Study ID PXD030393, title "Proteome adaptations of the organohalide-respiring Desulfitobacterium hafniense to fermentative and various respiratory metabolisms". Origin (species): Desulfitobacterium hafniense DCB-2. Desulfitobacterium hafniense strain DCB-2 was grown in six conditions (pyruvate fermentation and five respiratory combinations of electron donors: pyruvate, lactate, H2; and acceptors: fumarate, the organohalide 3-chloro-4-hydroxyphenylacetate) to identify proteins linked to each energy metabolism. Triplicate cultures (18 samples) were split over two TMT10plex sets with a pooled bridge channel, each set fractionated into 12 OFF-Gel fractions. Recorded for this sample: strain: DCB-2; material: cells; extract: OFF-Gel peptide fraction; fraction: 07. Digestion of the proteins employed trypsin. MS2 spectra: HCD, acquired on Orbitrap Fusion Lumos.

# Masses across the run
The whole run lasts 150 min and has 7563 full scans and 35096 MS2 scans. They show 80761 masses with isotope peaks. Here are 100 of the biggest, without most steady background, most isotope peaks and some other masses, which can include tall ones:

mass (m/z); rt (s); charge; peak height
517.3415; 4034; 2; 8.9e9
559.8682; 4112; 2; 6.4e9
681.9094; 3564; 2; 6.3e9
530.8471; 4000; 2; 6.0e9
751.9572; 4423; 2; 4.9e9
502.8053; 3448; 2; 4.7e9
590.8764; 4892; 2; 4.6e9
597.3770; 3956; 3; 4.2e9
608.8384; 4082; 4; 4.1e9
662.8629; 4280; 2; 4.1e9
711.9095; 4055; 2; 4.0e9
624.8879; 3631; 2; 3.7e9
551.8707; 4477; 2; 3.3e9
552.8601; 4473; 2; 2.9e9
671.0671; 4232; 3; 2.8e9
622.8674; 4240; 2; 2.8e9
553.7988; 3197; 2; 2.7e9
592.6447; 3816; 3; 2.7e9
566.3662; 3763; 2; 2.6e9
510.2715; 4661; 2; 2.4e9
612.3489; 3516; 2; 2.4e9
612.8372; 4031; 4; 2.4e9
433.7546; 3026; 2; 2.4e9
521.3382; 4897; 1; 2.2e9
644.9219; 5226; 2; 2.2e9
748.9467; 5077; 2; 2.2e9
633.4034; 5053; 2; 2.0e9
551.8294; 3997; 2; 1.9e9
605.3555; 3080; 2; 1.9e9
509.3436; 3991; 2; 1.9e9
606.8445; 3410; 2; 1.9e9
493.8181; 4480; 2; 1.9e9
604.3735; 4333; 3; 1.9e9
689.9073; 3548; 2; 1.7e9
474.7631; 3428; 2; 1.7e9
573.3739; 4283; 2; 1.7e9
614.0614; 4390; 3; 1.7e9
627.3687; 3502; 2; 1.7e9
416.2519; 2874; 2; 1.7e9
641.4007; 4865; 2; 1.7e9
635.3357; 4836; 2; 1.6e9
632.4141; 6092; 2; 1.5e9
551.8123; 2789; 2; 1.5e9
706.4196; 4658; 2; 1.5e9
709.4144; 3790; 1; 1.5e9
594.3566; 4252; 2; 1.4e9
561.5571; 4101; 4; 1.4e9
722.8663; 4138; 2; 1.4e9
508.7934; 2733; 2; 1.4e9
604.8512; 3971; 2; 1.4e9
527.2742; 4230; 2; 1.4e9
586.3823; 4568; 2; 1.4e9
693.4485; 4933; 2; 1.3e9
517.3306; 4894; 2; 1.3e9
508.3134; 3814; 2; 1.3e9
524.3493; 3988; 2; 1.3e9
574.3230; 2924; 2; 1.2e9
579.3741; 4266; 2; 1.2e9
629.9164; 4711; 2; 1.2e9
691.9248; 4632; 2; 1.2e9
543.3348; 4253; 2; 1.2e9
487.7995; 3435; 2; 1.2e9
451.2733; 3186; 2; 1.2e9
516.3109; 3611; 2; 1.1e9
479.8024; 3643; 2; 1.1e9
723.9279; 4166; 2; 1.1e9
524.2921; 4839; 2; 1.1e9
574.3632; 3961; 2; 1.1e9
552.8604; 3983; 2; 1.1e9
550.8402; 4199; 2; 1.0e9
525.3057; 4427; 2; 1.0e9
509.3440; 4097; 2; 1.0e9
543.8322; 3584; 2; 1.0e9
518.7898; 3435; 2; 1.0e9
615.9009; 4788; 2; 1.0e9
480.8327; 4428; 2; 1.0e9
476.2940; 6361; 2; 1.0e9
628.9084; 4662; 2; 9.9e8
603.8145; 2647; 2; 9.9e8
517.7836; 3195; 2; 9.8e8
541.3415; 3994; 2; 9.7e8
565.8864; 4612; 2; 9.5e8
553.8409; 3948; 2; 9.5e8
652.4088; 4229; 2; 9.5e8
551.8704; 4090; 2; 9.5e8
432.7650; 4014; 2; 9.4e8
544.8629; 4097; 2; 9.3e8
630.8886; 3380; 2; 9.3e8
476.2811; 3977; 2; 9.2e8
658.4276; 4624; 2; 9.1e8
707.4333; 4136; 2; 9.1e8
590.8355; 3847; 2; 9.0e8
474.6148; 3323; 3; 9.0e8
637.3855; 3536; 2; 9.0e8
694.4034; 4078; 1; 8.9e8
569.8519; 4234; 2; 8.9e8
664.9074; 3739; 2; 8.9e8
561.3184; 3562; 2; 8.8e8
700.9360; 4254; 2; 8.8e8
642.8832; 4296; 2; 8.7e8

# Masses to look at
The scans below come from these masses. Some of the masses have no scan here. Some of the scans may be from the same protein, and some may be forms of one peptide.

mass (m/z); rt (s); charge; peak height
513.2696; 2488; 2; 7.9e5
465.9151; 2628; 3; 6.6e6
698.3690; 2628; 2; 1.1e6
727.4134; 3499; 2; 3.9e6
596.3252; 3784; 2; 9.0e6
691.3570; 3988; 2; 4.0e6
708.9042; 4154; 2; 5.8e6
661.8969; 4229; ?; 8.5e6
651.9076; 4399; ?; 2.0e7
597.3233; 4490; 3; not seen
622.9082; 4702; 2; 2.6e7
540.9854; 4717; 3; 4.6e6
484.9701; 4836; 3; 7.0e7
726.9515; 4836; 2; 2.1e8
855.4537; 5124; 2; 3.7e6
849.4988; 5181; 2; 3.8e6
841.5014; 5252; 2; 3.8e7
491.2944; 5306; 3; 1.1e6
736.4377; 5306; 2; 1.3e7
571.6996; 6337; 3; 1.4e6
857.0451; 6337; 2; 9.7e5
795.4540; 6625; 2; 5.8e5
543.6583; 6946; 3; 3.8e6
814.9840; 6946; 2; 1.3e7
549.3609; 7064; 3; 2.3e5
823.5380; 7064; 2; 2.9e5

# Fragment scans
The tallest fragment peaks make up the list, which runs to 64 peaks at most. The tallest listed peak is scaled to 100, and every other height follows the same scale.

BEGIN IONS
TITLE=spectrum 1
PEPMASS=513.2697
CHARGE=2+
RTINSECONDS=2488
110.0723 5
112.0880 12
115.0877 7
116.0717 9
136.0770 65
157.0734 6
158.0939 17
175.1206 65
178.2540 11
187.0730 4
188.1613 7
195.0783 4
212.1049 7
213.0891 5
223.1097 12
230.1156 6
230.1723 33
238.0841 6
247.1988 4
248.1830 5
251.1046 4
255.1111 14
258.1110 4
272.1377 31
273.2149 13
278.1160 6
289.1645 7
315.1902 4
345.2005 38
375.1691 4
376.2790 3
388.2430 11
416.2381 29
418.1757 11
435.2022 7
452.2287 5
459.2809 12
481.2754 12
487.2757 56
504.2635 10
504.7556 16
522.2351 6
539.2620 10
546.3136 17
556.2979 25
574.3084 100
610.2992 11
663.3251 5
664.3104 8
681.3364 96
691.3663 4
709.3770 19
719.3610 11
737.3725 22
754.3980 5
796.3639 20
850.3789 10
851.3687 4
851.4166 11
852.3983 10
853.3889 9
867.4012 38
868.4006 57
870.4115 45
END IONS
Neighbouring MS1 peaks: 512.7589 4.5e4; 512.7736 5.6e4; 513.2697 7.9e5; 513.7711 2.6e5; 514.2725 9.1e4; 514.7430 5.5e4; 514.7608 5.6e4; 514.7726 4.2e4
Explained peaks:
- 175.1206: y1 +R
- 289.1645: y2 +N
- 452.2287: y3 +Y
- 539.2620: y4 +S
- 610.2992: y5 +A
- 681.3364: y6 +A
- 345.2005: b1 +[+229.1629]-D
- 416.2381: b2 +A
- 487.2757: b3 +A
- 574.3084: b4 +S
- 737.3725: b5 +Y
- 851.4166: b6 +N
- 158.0939: y1-NH3
- 272.1377: y2-NH3
- 435.2022: y3-NH3
- 522.2351: y4-NH3
- 663.3251: y6-H2O
- 664.3104: y6-NH3
- 556.2979: b4-H2O
- 719.3610: b5-H2O
- 388.2430: a2
- 459.2809: a3
- 546.3136: a4
- 709.3770: a5
- 504.2635: precursor-H2O^2
- 504.7556: precursor-NH3^2
- 212.1049: int(AAS-H2O)
- 223.1097: int(SY-CO)
- 230.1156: int(AAS)
- 251.1046: int(SY)
- 278.1160: int(YN)
- 112.0880: imm(R-NH3)
- 136.0770: imm(Y)
- 230.1723: whole tag
Top candidate: [+229.1629]-DAASYNR
Confidence: confident
From: Penicillin-binding protein 2 (Dhaf_4348, B8FVF1)

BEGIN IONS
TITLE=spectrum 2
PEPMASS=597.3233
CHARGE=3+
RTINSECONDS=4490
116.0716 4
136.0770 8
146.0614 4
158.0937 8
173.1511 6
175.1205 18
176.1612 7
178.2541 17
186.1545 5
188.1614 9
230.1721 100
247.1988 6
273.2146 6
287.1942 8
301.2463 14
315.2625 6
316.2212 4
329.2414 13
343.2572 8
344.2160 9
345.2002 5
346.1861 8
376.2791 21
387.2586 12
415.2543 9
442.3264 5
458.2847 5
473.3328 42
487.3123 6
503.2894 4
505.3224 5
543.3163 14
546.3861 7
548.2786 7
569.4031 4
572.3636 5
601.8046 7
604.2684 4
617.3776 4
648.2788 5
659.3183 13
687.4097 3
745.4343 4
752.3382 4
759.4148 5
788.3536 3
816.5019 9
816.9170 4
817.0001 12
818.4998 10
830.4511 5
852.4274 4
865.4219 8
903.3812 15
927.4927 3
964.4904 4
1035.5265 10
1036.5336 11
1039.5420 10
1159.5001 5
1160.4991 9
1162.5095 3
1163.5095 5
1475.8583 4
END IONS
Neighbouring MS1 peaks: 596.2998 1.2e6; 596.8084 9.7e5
Explained peaks: -
Top candidate: unassigned

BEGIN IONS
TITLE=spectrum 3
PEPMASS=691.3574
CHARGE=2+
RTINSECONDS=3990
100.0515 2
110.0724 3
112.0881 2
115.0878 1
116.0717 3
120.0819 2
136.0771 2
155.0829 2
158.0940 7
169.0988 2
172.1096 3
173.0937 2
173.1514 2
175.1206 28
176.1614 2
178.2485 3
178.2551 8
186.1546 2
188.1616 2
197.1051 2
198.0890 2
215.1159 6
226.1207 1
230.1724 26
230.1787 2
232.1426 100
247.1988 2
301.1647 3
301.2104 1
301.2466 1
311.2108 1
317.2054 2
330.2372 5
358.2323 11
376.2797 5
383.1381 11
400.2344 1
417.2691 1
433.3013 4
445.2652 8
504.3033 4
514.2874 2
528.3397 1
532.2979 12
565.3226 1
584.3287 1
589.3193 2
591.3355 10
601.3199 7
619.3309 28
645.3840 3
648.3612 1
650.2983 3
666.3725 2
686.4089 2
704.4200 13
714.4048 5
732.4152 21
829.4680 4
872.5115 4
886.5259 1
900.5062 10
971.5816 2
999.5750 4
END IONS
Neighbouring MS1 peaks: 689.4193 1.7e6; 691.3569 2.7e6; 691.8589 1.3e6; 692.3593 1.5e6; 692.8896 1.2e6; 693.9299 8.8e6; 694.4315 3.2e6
Explained peaks:
- 175.1206: y1 +R
- 232.1426: y2 +G
- 383.1381: y3 +C[+47.9847]
- 650.2983: y6 +PAV
- 358.2323: b1 +[+229.1629]-Q
- 445.2652: b2 +S
- 532.2979: b3 +S
- 619.3309: b4 +S
- 732.4152: b5 +L
- 829.4680: b6 +P
- 900.5062: b7 +A
- 999.5750: b8 +V
- 158.0940: y1-NH3
- 215.1159: y2-NH3
- 514.2874: b3-H2O
- 601.3199: b4-H2O
- 714.4048: b5-H2O
- 330.2372: a1
- 417.2691: a2
- 504.3033: a3
- 591.3355: a4
- 704.4200: a5
- 872.5115: a7
- 971.5816: a8
- 169.0988: int(PA)
- 112.0881: imm(R-NH3)
- 230.1724: whole tag
Top candidate: [+229.1629]-QSSSLPAVC[+47.9847]GR
Confidence: probable
From: Glutamate synthase (NADPH), homotetrameric (Dhaf_3501, B8FQ58)

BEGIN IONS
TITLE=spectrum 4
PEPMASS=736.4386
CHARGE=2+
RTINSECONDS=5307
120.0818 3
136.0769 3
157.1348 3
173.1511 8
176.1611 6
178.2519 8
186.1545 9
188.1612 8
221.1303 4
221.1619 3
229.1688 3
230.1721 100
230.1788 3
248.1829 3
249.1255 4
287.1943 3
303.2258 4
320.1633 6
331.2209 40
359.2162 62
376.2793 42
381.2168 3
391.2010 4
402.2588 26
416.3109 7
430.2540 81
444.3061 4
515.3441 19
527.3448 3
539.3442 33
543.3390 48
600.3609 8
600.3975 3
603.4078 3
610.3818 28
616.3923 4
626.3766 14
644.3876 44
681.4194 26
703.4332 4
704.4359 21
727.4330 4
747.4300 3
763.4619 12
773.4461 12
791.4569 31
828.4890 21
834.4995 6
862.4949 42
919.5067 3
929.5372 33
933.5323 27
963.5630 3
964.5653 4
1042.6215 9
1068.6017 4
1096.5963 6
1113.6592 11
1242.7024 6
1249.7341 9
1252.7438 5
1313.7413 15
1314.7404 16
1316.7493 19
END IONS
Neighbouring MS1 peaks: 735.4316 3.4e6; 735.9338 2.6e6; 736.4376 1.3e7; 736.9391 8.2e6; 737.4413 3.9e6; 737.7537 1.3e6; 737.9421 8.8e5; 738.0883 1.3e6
Explained peaks:
- 376.2793: y1 +K[+229.1629]
- 539.3442: y2 +Y
- 610.3818: y3 +A
- 681.4194: y4 +A
- 828.4890: y5 +F
- 929.5372: y6 +T
- 1042.6215: y7 +I
- 1113.6592: y8 +A
- 359.2162: b1 +[+229.1629]-E
- 430.2540: b2 +A
- 543.3390: b3 +I
- 644.3876: b4 +T
- 791.4569: b5 +F
- 862.4949: b6 +A
- 933.5323: b7 +A
- 1096.5963: b8 +Y
- 626.3766: b4-H2O
- 773.4461: b5-H2O
- 331.2209: a1
- 402.2588: a2
- 515.3441: a3
- 616.3923: a4
- 763.4619: a5
- 834.4995: a6
- 1068.6017: a8
- 727.4330: precursor-H2O^2
- 221.1303: int(TF-CO)
- 249.1255: int(TF)
- 320.1633: int(TFA)
- 391.2010: int(TFAA)
- 120.0818: imm(F)
- 136.0769: imm(Y)
- 230.1721: whole tag
Top candidate: [+229.1629]-EAITFAAYK[+229.1629]
Confidence: confident
From: Nitrate reductase (napA, B8G227)

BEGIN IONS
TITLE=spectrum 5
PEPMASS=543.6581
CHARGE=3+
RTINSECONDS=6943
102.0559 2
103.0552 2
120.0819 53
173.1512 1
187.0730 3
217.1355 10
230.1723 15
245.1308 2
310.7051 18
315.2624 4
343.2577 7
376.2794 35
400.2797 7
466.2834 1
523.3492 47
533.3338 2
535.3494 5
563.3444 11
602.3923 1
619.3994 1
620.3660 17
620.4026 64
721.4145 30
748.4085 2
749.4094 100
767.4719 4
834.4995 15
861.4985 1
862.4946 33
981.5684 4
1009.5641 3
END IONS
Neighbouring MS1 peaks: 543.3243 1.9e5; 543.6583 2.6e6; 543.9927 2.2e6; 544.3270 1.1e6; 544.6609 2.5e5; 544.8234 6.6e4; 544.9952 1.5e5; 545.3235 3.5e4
Explained peaks:
- 376.2794: y1 +K[+229.1629]
- 523.3492: y2 +F
- 620.4026: y3 +P
- 310.7051: y3^2
- 767.4719: y4 +F
- 343.2577: b1 +[+229.1629]-L
- 400.2797: b2 +G
- 563.3444: b3 +Y
- 620.3660: b4 +G
- 749.4094: b5 +E
- 862.4946: b6 +L
- 1009.5641: b7 +F
- 602.3923: y3-H2O
- 315.2624: a1
- 535.3494: a3
- 721.4145: a5
- 834.4995: a6
- 981.5684: a7
- 187.0730: int(GE)
- 217.1355: int(FP-CO)
- 245.1308: int(FP)
- 102.0559: imm(E)
- 120.0819: imm(F)
- 230.1723: whole tag
Top candidate: [+229.1629]-LGYGELFPFK[+229.1629]
Confidence: confident
From: Nitrate reductase (napA, B8G227)

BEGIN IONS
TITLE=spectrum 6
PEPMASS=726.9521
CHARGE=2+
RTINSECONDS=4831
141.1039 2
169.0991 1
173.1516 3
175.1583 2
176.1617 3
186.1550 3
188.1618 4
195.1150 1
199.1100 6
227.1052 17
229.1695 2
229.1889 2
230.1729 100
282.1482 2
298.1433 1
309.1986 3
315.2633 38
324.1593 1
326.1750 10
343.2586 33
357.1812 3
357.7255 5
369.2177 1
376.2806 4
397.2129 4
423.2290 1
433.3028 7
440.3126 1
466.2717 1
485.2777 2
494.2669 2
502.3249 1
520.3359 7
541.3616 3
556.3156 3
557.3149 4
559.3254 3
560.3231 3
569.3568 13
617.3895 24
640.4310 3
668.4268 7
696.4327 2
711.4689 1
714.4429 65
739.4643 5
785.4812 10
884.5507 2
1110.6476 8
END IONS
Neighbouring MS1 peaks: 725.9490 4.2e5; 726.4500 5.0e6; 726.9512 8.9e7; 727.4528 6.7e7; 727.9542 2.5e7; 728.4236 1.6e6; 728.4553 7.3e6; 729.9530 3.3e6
Explained peaks:
- 376.2806: y1 +K[+229.1629]
- 433.3028: y2 +G
- 520.3359: y3 +S
- 617.3895: y4 +P
- 714.4429: y5 +P
- 357.7255: y5^2
- 785.4812: y6 +A
- 884.5507: y7 +V
- 1110.6476: y9 +PE
- 343.2586: b1 +[+229.1629]-I
- 440.3126: b2 +P
- 569.3568: b3 +E
- 668.4268: b4 +V
- 739.4643: b5 +A
- 502.3249: y3-H2O
- 696.4327: y5-H2O
- 315.2633: a1
- 541.3616: a3
- 640.4310: a4
- 711.4689: a5
- 141.1039: int(AP-CO)
- 169.0991: int(AP)
- 195.1150: int(PP)
- 199.1100: int(PE-CO)
- 227.1052: int(PE)
- 282.1482: int(PPS)
- 326.1750: int(PEV)
- 397.2129: int(PEVA)
- 494.2669: int(PEVAP)
- 230.1729: whole tag
Top candidate: [+229.1629]-IPEVAPPSGK[+229.1629]
Confidence: confident
From: Glutamate synthase (NADPH), homotetrameric (Dhaf_3501, B8FQ58)

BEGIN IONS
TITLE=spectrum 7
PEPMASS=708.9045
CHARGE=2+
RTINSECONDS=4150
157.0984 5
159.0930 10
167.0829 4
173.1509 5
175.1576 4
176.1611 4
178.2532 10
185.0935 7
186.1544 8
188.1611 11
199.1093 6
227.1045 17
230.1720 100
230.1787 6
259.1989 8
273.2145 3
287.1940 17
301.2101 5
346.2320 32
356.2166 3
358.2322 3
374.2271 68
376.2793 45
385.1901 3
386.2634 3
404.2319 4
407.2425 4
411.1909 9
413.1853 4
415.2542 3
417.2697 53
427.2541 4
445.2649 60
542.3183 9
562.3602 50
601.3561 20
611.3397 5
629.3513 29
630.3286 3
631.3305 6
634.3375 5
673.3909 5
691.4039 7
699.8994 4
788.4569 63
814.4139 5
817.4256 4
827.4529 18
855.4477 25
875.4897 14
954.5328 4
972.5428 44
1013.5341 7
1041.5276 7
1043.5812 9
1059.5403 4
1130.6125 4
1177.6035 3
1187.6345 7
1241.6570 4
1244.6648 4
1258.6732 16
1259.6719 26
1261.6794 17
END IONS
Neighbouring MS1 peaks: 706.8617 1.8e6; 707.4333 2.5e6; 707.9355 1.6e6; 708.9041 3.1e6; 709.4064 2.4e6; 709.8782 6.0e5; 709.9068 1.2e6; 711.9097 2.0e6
Explained peaks:
- 376.2793: y1 +K[+229.1629]
- 562.3602: y2 +W
- 691.4039: y3 +E
- 788.4569: y4 +P
- 875.4897: y5 +S
- 972.5428: y6 +P
- 1043.5812: y7 +A
- 1130.6125: y8 +S
- 287.1940: b1 +[+229.1629]-G
- 374.2271: b2 +S
- 445.2649: b3 +A
- 542.3183: b4 +P
- 629.3513: b5 +S
- 855.4477: b7 +PE
- 1041.5276: b8 +W
- 673.3909: y3-H2O
- 954.5328: y6-H2O
- 356.2166: b2-H2O
- 427.2541: b3-H2O
- 611.3397: b5-H2O
- 259.1989: a1
- 346.2320: a2
- 417.2697: a3
- 601.3561: a5
- 827.4529: a7
- 1013.5341: a8
- 699.8994: precursor-H2O^2
- 157.0984: int(PS-CO)
- 167.0829: int(PS-H2O)
- 185.0935: int(PS)
- 199.1093: int(PE-CO)
- 227.1045: int(PE)
- 411.1909: int(PSPE)
- 413.1853: int(PEW)
- 159.0930: imm(W)
- 230.1720: whole tag
Top candidate: [+229.1629]-GSAPSPEWK[+229.1629]
Confidence: confident
From: Penicillin-binding protein 2 (Dhaf_4348, B8FVF1)

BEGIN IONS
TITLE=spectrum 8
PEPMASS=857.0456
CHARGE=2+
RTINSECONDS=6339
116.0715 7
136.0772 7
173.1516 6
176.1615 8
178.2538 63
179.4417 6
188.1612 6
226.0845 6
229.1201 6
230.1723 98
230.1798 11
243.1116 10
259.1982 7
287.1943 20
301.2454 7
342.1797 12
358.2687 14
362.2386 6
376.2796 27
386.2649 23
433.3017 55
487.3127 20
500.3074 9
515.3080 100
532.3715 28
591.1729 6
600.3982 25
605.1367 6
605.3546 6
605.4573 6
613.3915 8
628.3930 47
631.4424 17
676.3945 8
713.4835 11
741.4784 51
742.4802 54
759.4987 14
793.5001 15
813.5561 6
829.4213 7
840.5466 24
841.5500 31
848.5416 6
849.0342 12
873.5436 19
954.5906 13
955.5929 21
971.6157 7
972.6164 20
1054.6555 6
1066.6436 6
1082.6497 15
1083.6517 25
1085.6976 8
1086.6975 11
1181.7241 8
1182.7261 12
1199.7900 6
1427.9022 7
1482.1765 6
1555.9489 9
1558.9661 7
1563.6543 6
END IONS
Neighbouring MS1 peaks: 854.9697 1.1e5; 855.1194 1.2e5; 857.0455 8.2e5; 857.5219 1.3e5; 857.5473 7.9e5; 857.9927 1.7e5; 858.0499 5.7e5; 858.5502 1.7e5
Explained peaks:
- 376.2796: y1 +K[+229.1629]
- 433.3017: y2 +G
- 532.3715: y3 +V
- 631.4424: y4 +V
- 759.4987: y5 +Q
- 873.5436: y6 +N
- 972.6164: y7 +V
- 1085.6976: y8 +L
- 287.1943: b1 +[+229.1629]-G
- 386.2649: b2 +V
- 515.3080: b3 +E
- 628.3930: b4 +I
- 741.4784: b5 +L
- 840.5466: b6 +V
- 954.5906: b7 +N
- 1082.6497: b8 +Q
- 1181.7241: b9 +V
- 742.4802: y5-NH3
- 955.5929: y7-NH3
- 259.1982: a1
- 358.2687: a2
- 487.3127: a3
- 600.3982: a4
- 713.4835: a5
- 1054.6555: a8
- 229.1201: int(VE)
- 243.1116: int(NQ)
- 342.1797: int(VNQ)
- 230.1723: whole tag
- 1086.6975: y8 13C
Top candidate: [+229.1629]-GVEILVNQVVGK[+229.1629]
Confidence: confident
From: Glutamate synthase (NADPH), homotetrameric (Dhaf_3501, B8FQ58)

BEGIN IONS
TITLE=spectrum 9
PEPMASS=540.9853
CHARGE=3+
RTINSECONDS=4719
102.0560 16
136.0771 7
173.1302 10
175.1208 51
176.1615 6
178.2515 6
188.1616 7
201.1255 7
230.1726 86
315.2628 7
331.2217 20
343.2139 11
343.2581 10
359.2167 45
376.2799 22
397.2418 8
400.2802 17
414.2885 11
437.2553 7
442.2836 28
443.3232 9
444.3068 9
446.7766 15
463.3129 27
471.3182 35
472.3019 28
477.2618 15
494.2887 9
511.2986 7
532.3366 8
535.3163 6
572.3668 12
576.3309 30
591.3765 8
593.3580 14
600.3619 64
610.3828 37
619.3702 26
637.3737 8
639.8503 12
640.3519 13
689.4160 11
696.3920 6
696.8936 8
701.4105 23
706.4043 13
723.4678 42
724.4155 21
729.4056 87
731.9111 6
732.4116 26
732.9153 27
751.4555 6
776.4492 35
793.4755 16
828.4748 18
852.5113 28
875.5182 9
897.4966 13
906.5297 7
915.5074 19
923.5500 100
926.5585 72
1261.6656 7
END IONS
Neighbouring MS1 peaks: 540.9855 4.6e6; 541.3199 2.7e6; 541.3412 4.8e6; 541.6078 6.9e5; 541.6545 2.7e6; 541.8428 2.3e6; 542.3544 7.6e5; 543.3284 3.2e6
Explained peaks:
- 175.1208: y1 +R
- 331.2217: y2 +R
- 494.2887: y3 +Y
- 593.3580: y4 +V
- 793.4755: y6 +SI
- 397.2418: y6^2
- 446.7766: y7^2 +V
- 511.2986: y8^2 +E
- 639.8503: y11^2 +GAE
- 343.2581: b1 +[+229.1629]-L
- 400.2802: b2 +G
- 471.3182: b3 +A
- 600.3619: b4 +E
- 729.4056: b5 +E
- 828.4748: b6 +V
- 915.5074: b7 +S
- 477.2618: y3-NH3
- 576.3309: y4-NH3
- 689.4160: y5-NH3
- 776.4492: y6-NH3
- 875.5182: y7-NH3
- 1261.6656: y11-NH3
- 897.4966: b7-H2O
- 315.2628: a1
- 443.3232: a3
- 572.3668: a4
- 701.4105: a5
- 535.3163: precursor-NH3^3
- 102.0560: imm(E)
- 136.0771: imm(Y)
- 230.1726: whole tag
- 640.3519: y11^2 13C
Top candidate: [+229.1629]-LGAEEVSIVYRR
Confidence: confident
From: Glutamate synthase (NADPH), homotetrameric (Dhaf_3501, B8FQ58)

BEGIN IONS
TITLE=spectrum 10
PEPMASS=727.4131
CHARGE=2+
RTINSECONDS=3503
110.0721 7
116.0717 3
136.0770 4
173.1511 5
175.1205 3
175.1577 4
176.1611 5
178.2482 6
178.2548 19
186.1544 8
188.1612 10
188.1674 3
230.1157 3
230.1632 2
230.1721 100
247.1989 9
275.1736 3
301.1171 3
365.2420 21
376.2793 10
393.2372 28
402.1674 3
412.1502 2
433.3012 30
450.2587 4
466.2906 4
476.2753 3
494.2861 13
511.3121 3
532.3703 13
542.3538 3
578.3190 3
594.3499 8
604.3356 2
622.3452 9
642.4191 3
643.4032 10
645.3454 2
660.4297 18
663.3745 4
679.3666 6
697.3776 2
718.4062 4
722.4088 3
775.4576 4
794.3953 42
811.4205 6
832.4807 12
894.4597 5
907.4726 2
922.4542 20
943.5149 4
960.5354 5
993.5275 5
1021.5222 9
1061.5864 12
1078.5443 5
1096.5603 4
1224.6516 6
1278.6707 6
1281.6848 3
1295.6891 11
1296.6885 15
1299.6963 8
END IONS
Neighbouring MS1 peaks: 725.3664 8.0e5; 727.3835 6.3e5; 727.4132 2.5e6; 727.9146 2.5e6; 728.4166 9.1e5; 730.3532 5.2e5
Explained peaks:
- 376.2793: y1 +K[+229.1629]
- 433.3012: y2 +G
- 532.3703: y3 +V
- 660.4297: y4 +Q
- 775.4576: y5 +D
- 832.4807: y6 +G
- 960.5354: y7 +Q
- 1061.5864: y8 +T
- 393.2372: b1 +[+229.1629]-Y
- 494.2861: b2 +T
- 622.3452: b3 +Q
- 679.3666: b4 +G
- 794.3953: b5 +D
- 922.4542: b6 +Q
- 1021.5222: b7 +V
- 1078.5443: b8 +G
- 642.4191: y4-H2O
- 643.4032: y4-NH3
- 943.5149: y7-NH3
- 476.2753: b2-H2O
- 604.3356: b3-H2O
- 365.2420: a1
- 466.2906: a2
- 594.3499: a3
- 894.4597: a6
- 993.5275: a7
- 718.4062: precursor-H2O^2
- 230.1157: int(TQ)
- 301.1171: int(QGD)
- 402.1674: int(TQGD)
- 136.0770: imm(Y)
- 230.1721: whole tag
Top candidate: [+229.1629]-YTQGDQVGK[+229.1629]
Confidence: confident
From: Penicillin-binding protein 2 (Dhaf_4348, B8FVF1)

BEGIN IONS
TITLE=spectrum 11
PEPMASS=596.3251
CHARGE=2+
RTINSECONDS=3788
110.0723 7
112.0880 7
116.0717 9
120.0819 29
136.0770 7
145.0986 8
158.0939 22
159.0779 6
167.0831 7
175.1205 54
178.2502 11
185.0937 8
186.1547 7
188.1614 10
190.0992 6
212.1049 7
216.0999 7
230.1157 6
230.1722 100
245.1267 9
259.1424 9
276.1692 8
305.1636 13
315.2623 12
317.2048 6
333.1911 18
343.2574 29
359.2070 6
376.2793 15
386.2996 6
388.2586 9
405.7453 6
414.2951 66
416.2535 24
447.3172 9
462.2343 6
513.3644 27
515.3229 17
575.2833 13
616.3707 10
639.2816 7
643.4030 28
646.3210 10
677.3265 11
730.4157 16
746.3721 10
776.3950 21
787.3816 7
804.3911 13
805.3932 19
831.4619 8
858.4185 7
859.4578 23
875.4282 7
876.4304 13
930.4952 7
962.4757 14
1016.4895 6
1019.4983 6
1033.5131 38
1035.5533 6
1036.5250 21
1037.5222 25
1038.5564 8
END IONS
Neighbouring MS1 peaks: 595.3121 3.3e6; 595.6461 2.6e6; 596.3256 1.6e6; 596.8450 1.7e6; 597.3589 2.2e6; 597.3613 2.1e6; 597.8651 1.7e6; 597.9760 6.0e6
Explained peaks:
- 175.1205: y1 +R
- 333.1911: y3 +AS
- 462.2343: y4 +E
- 677.3265: y6 +TN
- 776.3950: y7 +V
- 416.2535: b1 +[+229.1629]-W
- 515.3229: b2 +V
- 616.3707: b3 +T
- 730.4157: b4 +N
- 859.4578: b5 +E
- 930.4952: b6 +A
- 158.0939: y1-NH3
- 245.1267: y2-NH3
- 388.2586: a1
- 831.4619: a5
- 112.0880: imm(R-NH3)
- 230.1722: whole tag
Top candidate: [+229.1629]-WVTNEASR
Confidence: confident
From: Riboflavin biosynthesis protein RibD (Dhaf_2808, B8FXB3)

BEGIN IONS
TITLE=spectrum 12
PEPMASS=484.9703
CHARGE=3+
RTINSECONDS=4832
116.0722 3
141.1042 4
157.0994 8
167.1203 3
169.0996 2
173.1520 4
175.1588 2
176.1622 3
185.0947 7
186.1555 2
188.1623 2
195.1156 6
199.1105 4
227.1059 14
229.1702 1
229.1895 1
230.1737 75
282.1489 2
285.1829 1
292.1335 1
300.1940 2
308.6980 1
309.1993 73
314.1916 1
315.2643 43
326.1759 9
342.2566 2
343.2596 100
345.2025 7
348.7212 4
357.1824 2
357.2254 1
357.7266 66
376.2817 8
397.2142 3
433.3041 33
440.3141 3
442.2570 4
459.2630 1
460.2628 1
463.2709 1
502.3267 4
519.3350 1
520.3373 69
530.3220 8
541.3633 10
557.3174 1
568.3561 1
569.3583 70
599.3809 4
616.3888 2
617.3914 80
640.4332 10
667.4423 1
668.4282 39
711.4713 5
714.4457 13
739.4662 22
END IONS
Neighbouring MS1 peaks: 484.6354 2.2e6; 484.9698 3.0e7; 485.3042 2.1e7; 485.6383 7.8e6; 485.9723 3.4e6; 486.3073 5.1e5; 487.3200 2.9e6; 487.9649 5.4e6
Same neutral mass as scan 6, at another charge and at about the same time. Recurring here: scan 6's b4, b5, y1, y2, y3, y4, y5 and y5^2.
Explained peaks:
- 376.2817: y1 +K[+229.1629]
- 433.3041: y2 +G
- 520.3373: y3 +S
- 617.3914: y4 +P
- 309.1993: y4^2
- 714.4457: y5 +P
- 357.7266: y5^2
- 343.2596: b1 +[+229.1629]-I
- 440.3141: b2 +P
- 569.3583: b3 +E
- 668.4282: b4 +V
- 739.4662: b5 +A
- 502.3267: y3-H2O
- 599.3809: y4-H2O
- 300.1940: y4-H2O^2
- 348.7212: y5-H2O^2
- 315.2643: a1
- 541.3633: a3
- 640.4332: a4
- 711.4713: a5
- 141.1042: int(AP-CO)
- 157.0994: int(PS-CO)
- 167.1203: int(PP-CO)
- 169.0996: int(AP)
- 185.0947: int(PS)
- 195.1156: int(PP)
- 199.1105: int(PE-CO)
- 227.1059: int(PE)
- 282.1489: int(PPS)
- 326.1759: int(PEV)
- 397.2142: int(PEVA)
- 230.1737: whole tag
Top candidate: [+229.1629]-IPEVAPPSGK[+229.1629]
Confidence: confident
From: Glutamate synthase (NADPH), homotetrameric (Dhaf_3501, B8FQ58)

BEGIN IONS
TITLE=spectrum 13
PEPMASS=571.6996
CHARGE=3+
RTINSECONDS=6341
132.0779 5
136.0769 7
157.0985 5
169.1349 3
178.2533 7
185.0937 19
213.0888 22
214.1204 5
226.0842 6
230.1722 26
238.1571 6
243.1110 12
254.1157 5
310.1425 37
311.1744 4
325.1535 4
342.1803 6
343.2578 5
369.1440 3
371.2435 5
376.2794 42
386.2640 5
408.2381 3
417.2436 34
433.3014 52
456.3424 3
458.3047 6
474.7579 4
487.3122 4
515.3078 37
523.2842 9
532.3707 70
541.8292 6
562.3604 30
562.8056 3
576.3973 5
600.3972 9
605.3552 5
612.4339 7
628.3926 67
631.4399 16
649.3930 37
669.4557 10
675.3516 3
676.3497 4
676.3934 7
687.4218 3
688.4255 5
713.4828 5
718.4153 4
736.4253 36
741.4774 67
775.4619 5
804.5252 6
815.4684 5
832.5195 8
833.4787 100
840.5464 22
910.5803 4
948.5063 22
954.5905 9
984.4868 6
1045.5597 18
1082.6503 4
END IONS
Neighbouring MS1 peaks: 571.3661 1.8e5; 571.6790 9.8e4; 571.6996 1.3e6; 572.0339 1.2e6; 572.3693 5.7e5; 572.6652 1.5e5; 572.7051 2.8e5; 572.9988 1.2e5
Same neutral mass as scan 8, at another charge and at about the same time. Shared peaks include that scan's b5, b6, b7, b8, y1, y2, y3 and y4.
Explained peaks:
- 376.2794: y1 +K[+229.1629]
- 433.3014: y2 +G
- 532.3707: y3 +V
- 631.4399: y4 +V
- 386.2640: b2 +[+229.1629]-GV
- 515.3078: b3 +E
- 628.3926: b4 +I
- 741.4774: b5 +L
- 840.5464: b6 +V
- 954.5905: b7 +N
- 1082.6503: b8 +Q
- 487.3122: a3
- 600.3972: a4
- 713.4828: a5
- 342.1803: int(VNQ)
- 230.1722: whole tag
Top candidate: [+229.1629]-GVEILVNQVVGK[+229.1629]
Confidence: confident
From: Glutamate synthase (NADPH), homotetrameric (Dhaf_3501, B8FQ58)

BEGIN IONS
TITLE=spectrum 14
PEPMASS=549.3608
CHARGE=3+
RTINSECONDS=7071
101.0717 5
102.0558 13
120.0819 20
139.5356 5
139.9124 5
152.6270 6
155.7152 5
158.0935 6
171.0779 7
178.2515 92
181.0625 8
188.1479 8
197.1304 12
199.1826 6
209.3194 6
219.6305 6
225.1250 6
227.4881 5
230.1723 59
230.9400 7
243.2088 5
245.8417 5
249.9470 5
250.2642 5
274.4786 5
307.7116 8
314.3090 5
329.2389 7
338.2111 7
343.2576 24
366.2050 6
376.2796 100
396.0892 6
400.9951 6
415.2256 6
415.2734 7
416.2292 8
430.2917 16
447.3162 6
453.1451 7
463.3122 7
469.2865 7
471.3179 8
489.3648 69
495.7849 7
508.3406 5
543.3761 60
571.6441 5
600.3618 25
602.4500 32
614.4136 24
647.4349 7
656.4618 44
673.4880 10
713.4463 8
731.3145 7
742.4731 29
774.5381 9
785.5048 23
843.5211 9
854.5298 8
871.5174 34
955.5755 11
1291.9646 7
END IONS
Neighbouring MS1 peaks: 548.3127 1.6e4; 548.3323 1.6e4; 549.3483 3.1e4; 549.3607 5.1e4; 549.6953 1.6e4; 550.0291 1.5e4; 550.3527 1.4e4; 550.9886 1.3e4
Explained peaks:
- 376.2796: y1 +K[+229.1629]
- 489.3648: y2 +L
- 602.4500: y3 +L
- 673.4880: y4 +A
- 774.5381: y5 +T
- 343.2576: b1 +[+229.1629]-L
- 430.2917: b2 +S
- 543.3761: b3 +L
- 656.4618: b4 +L
- 785.5048: b5 +E
- 854.5298: b6-H2O
- 955.5755: b7-H2O
- 102.0558: imm(E)
- 230.1723: whole tag
Top candidate: [+229.1629]-LSLLESTALLK[+229.1629]
Confidence: confident
From: Helicase (Dhaf_1963, B8FR88)

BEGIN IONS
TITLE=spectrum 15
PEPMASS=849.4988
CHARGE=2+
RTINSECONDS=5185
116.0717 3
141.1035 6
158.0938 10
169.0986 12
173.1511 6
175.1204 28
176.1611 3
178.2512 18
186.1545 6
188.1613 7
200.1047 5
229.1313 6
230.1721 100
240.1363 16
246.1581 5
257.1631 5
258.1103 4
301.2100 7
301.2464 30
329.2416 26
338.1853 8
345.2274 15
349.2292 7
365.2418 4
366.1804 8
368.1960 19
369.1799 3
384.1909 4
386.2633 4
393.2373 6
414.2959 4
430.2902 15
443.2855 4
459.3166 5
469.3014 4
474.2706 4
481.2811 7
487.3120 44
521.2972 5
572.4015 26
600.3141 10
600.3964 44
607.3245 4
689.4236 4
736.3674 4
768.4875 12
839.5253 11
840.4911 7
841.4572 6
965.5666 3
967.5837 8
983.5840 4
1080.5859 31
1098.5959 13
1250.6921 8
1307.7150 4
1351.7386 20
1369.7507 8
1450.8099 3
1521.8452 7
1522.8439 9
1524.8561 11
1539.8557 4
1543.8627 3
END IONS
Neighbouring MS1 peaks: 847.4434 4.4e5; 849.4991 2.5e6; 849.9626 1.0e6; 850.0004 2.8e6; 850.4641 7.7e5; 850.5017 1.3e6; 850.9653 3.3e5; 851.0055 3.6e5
Explained peaks: -
Top candidate: unassigned

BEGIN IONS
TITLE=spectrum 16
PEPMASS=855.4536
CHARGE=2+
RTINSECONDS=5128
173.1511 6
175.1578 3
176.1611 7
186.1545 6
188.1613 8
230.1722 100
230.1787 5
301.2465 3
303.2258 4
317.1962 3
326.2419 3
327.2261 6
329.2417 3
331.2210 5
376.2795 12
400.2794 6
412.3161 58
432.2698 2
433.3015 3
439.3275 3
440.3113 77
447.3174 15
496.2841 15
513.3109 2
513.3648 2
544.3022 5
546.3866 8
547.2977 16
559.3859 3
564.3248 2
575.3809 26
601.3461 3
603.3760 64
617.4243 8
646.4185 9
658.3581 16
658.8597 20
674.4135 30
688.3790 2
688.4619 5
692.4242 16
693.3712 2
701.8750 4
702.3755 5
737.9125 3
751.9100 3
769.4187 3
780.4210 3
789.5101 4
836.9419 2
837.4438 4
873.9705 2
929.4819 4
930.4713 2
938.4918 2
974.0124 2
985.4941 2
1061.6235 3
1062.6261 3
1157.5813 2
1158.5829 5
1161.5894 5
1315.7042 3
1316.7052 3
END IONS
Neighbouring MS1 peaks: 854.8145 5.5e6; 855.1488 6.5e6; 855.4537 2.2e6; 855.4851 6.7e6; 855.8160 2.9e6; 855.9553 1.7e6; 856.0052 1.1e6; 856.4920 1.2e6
Explained peaks: -
Top candidate: not identified

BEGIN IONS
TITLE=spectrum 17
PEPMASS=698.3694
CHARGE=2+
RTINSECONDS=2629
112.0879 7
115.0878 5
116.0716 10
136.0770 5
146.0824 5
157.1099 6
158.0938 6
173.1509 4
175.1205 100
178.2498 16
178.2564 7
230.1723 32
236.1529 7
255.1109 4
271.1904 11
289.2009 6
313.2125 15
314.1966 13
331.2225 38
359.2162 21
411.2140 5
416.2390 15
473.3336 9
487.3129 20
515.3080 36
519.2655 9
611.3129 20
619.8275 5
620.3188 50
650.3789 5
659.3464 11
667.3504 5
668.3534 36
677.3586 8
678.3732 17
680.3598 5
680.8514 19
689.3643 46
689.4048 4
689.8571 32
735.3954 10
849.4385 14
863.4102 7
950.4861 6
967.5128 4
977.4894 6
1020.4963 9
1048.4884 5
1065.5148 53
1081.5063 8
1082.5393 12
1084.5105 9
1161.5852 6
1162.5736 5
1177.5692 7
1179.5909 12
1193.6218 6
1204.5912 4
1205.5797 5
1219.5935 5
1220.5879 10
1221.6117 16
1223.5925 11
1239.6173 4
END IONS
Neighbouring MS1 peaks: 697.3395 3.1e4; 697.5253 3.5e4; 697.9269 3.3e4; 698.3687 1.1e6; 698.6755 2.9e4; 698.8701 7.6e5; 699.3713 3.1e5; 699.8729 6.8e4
Explained peaks:
- 175.1205: y1 +R
- 331.2225: y2 +R
- 519.2655: y9^2
- 359.2162: b1 +[+229.1629]-E
- 416.2390: b2 +G
- 515.3080: b3 +V
- 678.3732: b4 +Y
- 735.3954: b5 +G
- 849.4385: b6 +N
- 950.4861: b7 +T
- 1065.5148: b8 +D
- 1221.6117: b9 +R
- 611.3129: b9^2
- 157.1099: y1-H2O
- 158.0938: y1-NH3
- 313.2125: y2-H2O
- 314.1966: y2-NH3
- 1020.4963: y9-NH3
- 1048.4884: b8-NH3
- 1204.5912: b9-NH3
- 487.3129: a3
- 650.3789: a4
- 1193.6218: a9
- 689.3643: precursor-H2O^2
- 689.8571: precursor-NH3^2
- 112.0879: imm(R-NH3)
- 136.0770: imm(Y)
- 230.1723: whole tag
Top candidate: [+229.1629]-EGVYGNTDRR
Confidence: confident
From: Nitrate reductase (napA, B8G227)

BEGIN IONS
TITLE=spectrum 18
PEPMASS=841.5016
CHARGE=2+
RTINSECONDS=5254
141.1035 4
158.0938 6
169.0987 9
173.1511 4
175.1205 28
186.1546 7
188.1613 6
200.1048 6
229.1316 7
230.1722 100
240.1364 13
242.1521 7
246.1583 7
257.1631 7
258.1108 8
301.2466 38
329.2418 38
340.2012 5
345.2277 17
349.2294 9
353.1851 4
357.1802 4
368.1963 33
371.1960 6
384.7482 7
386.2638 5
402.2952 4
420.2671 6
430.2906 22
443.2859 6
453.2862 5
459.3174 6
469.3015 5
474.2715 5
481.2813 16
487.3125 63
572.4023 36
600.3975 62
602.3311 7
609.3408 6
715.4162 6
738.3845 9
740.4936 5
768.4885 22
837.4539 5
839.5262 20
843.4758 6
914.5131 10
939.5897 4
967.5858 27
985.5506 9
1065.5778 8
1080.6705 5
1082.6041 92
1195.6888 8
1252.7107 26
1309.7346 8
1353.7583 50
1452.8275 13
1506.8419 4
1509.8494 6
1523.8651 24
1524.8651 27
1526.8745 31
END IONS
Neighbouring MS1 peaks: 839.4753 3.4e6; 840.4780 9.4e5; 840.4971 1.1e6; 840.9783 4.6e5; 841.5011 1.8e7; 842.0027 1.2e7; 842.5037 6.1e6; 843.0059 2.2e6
Explained peaks:
- 175.1205: y1 +R
- 246.1583: y2 +A
- 345.2277: y3 +V
- 474.2715: y4 +E
- 602.3311: y5 +Q
- 715.4162: y6 +I
- 843.4758: y7 +Q
- 914.5131: y8 +A
- 985.5506: y9 +A
- 1082.6041: y10 +P
- 1195.6888: y11 +L
- 1252.7107: y12 +G
- 1353.7583: y13 +T
- 329.2418: b1 +[+229.1629]-V
- 430.2906: b2 +T
- 487.3125: b3 +G
- 600.3975: b4 +L
- 768.4885: b6 +PA
- 839.5262: b7 +A
- 967.5858: b8 +Q
- 1080.6705: b9 +I
- 158.0938: y1-NH3
- 229.1316: y2-NH3
- 1065.5778: y10-NH3
- 469.3015: b3-H2O
- 301.2466: a1
- 402.2952: a2
- 459.3174: a3
- 572.4023: a4
- 740.4936: a6
- 939.5897: a8
- 141.1035: int(PA-CO)
- 169.0987: int(PA)
- 200.1048: int(AQ)
- 240.1364: int(PAA)
- 242.1521: int(QI)
- 258.1108: int(QE)
- 353.1851: int(IQE-H2O)
- 357.1802: int(QEV)
- 368.1963: int(PAAQ)
- 371.1960: int(IQE)
- 481.2813: int(PAAQI)
- 609.3408: int(PAAQIQ)
- 230.1722: whole tag
Top candidate: [+229.1629]-VTGLPAAQIQEVAR
Confidence: confident
From: Nitrate reductase (napA, B8G227)

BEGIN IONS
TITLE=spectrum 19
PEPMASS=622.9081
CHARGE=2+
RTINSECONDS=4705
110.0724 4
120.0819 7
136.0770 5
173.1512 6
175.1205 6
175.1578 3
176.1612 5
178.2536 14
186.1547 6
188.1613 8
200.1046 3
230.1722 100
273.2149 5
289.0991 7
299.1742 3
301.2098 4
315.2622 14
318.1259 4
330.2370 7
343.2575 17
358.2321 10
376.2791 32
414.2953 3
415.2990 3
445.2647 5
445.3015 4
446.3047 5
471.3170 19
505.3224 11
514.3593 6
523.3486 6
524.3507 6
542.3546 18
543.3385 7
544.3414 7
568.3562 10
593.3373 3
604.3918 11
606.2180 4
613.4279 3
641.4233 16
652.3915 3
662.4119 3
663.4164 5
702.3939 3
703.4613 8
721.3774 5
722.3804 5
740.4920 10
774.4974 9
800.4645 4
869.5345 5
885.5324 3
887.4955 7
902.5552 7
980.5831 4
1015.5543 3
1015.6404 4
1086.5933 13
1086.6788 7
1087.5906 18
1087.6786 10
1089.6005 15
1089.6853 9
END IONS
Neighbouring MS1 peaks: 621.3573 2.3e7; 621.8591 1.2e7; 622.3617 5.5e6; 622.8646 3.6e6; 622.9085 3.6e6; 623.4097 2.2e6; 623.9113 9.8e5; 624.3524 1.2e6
Explained peaks:
- 376.2791: y1 +K[+229.1629]
- 505.3224: y2 +E
- 604.3918: y3 +V
- 703.4613: y4 +V
- 774.4974: y5 +A
- 902.5552: y6 +Q
- 343.2575: b1 +[+229.1629]-L
- 471.3170: b2 +Q
- 542.3546: b3 +A
- 641.4233: b4 +V
- 740.4920: b5 +V
- 869.5345: b6 +E
- 885.5324: y6-NH3
- 315.2622: a1
- 514.3593: a3
- 613.4279: a4
- 299.1742: int(QAV)
- 230.1722: whole tag
Top candidate: [+229.1629]-LQAVVEK[+229.1629]
Confidence: confident
From: Penicillin-binding protein 2 (Dhaf_4348, B8FVF1)

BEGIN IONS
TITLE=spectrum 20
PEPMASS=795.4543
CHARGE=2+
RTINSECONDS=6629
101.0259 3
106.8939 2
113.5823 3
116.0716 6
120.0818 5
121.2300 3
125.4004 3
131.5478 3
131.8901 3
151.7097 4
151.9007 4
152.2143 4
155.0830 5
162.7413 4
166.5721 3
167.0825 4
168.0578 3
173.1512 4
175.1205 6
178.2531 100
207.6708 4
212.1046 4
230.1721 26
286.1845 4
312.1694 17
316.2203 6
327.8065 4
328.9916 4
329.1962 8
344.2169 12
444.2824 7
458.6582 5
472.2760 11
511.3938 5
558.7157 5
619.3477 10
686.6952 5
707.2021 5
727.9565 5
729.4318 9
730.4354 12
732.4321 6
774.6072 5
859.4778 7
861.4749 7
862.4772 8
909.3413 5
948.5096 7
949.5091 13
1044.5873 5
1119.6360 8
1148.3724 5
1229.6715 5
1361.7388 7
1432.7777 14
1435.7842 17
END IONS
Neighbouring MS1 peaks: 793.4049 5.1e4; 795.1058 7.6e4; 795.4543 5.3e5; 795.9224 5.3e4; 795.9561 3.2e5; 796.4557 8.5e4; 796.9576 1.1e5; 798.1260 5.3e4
Explained peaks:
- 175.1205: y1 +R
- 329.1962: y3 +PG
- 729.4318: y7
- 344.2169: b1 +[+229.1629]-N
- 472.2760: b2 +Q
- 619.3477: b3 +F
- 732.4321: b4 +L
- 861.4749: b5 +E
- 948.5096: b6 +S
- 312.1694: y3-NH3
- 1229.6715: y11-NH3
- 316.2203: a1
- 444.2824: a2
- 120.0818: imm(F)
- 230.1721: whole tag
Top candidate: [+229.1629]-NQFLESLLSPGR
Confidence: confident
From: Helicase (Dhaf_1963, B8FR88)

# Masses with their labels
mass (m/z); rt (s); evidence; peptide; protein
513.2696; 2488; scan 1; [+229.1629]-DAASYNR; Penicillin-binding protein 2 (B8FVF1)
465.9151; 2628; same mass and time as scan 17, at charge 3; [+229.1629]-EGVYGNTDRR; napA
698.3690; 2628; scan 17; [+229.1629]-EGVYGNTDRR; napA
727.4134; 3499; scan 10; [+229.1629]-YTQGDQVGK[+229.1629]; Penicillin-binding protein 2 (B8FVF1)
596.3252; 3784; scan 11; [+229.1629]-WVTNEASR; Riboflavin biosynthesis protein RibD (B8FXB3)
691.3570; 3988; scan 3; [+229.1629]-QSSSLPAVC[+47.9847]GR; Glutamate synthase (NADPH), homotetrameric (B8FQ58)
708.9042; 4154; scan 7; [+229.1629]-GSAPSPEWK[+229.1629]; Penicillin-binding protein 2 (B8FVF1)
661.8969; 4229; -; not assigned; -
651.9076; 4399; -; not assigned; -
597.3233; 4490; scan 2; not assigned; -
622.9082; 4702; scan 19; [+229.1629]-LQAVVEK[+229.1629]; Penicillin-binding protein 2 (B8FVF1)
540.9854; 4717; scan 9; [+229.1629]-LGAEEVSIVYRR; Glutamate synthase (NADPH), homotetrameric (B8FQ58)
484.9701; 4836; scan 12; [+229.1629]-IPEVAPPSGK[+229.1629]; Glutamate synthase (NADPH), homotetrameric (B8FQ58)
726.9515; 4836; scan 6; [+229.1629]-IPEVAPPSGK[+229.1629]; Glutamate synthase (NADPH), homotetrameric (B8FQ58)
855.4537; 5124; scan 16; not assigned; -
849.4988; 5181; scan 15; not assigned; -
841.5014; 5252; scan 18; [+229.1629]-VTGLPAAQIQEVAR; napA
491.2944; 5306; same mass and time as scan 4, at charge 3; [+229.1629]-EAITFAAYK[+229.1629]; napA
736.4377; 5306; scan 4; [+229.1629]-EAITFAAYK[+229.1629]; napA
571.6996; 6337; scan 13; [+229.1629]-GVEILVNQVVGK[+229.1629]; Glutamate synthase (NADPH), homotetrameric (B8FQ58)
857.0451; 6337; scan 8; [+229.1629]-GVEILVNQVVGK[+229.1629]; Glutamate synthase (NADPH), homotetrameric (B8FQ58)
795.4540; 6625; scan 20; [+229.1629]-NQFLESLLSPGR; Helicase (B8FR88)
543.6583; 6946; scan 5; [+229.1629]-LGYGELFPFK[+229.1629]; napA
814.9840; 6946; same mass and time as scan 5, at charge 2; [+229.1629]-LGYGELFPFK[+229.1629]; napA
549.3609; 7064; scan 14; [+229.1629]-LSLLESTALLK[+229.1629]; Helicase (B8FR88)
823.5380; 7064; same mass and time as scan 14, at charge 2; [+229.1629]-LSLLESTALLK[+229.1629]; Helicase (B8FR88)

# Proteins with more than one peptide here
- Scans 1, 7, 10 and 19: 4 peptides of Penicillin-binding protein 2 (Dhaf_4348, B8FVF1). These scans cover residues 212-220, 271-277, 340-346 and 456-464 of its 697 residues.
- Scans 3, 6, 8, 9, 12 and 13: 4 peptides of Glutamate synthase (NADPH), homotetrameric (Dhaf_3501, B8FQ58). These scans cover residues 80-90, 131-140, 203-214 and 301-312 of its 463 residues.
- Scans 4, 5, 17 and 18: 4 peptides of Nitrate reductase (napA, B8G227). These scans cover residues 299-307, 321-334, 507-516 and 544-553 of its 758 residues.
- Scans 14 and 20: 2 peptides of Helicase (Dhaf_1963, B8FR88). These scans cover residues 308-319 and 438-448 of its 748 residues.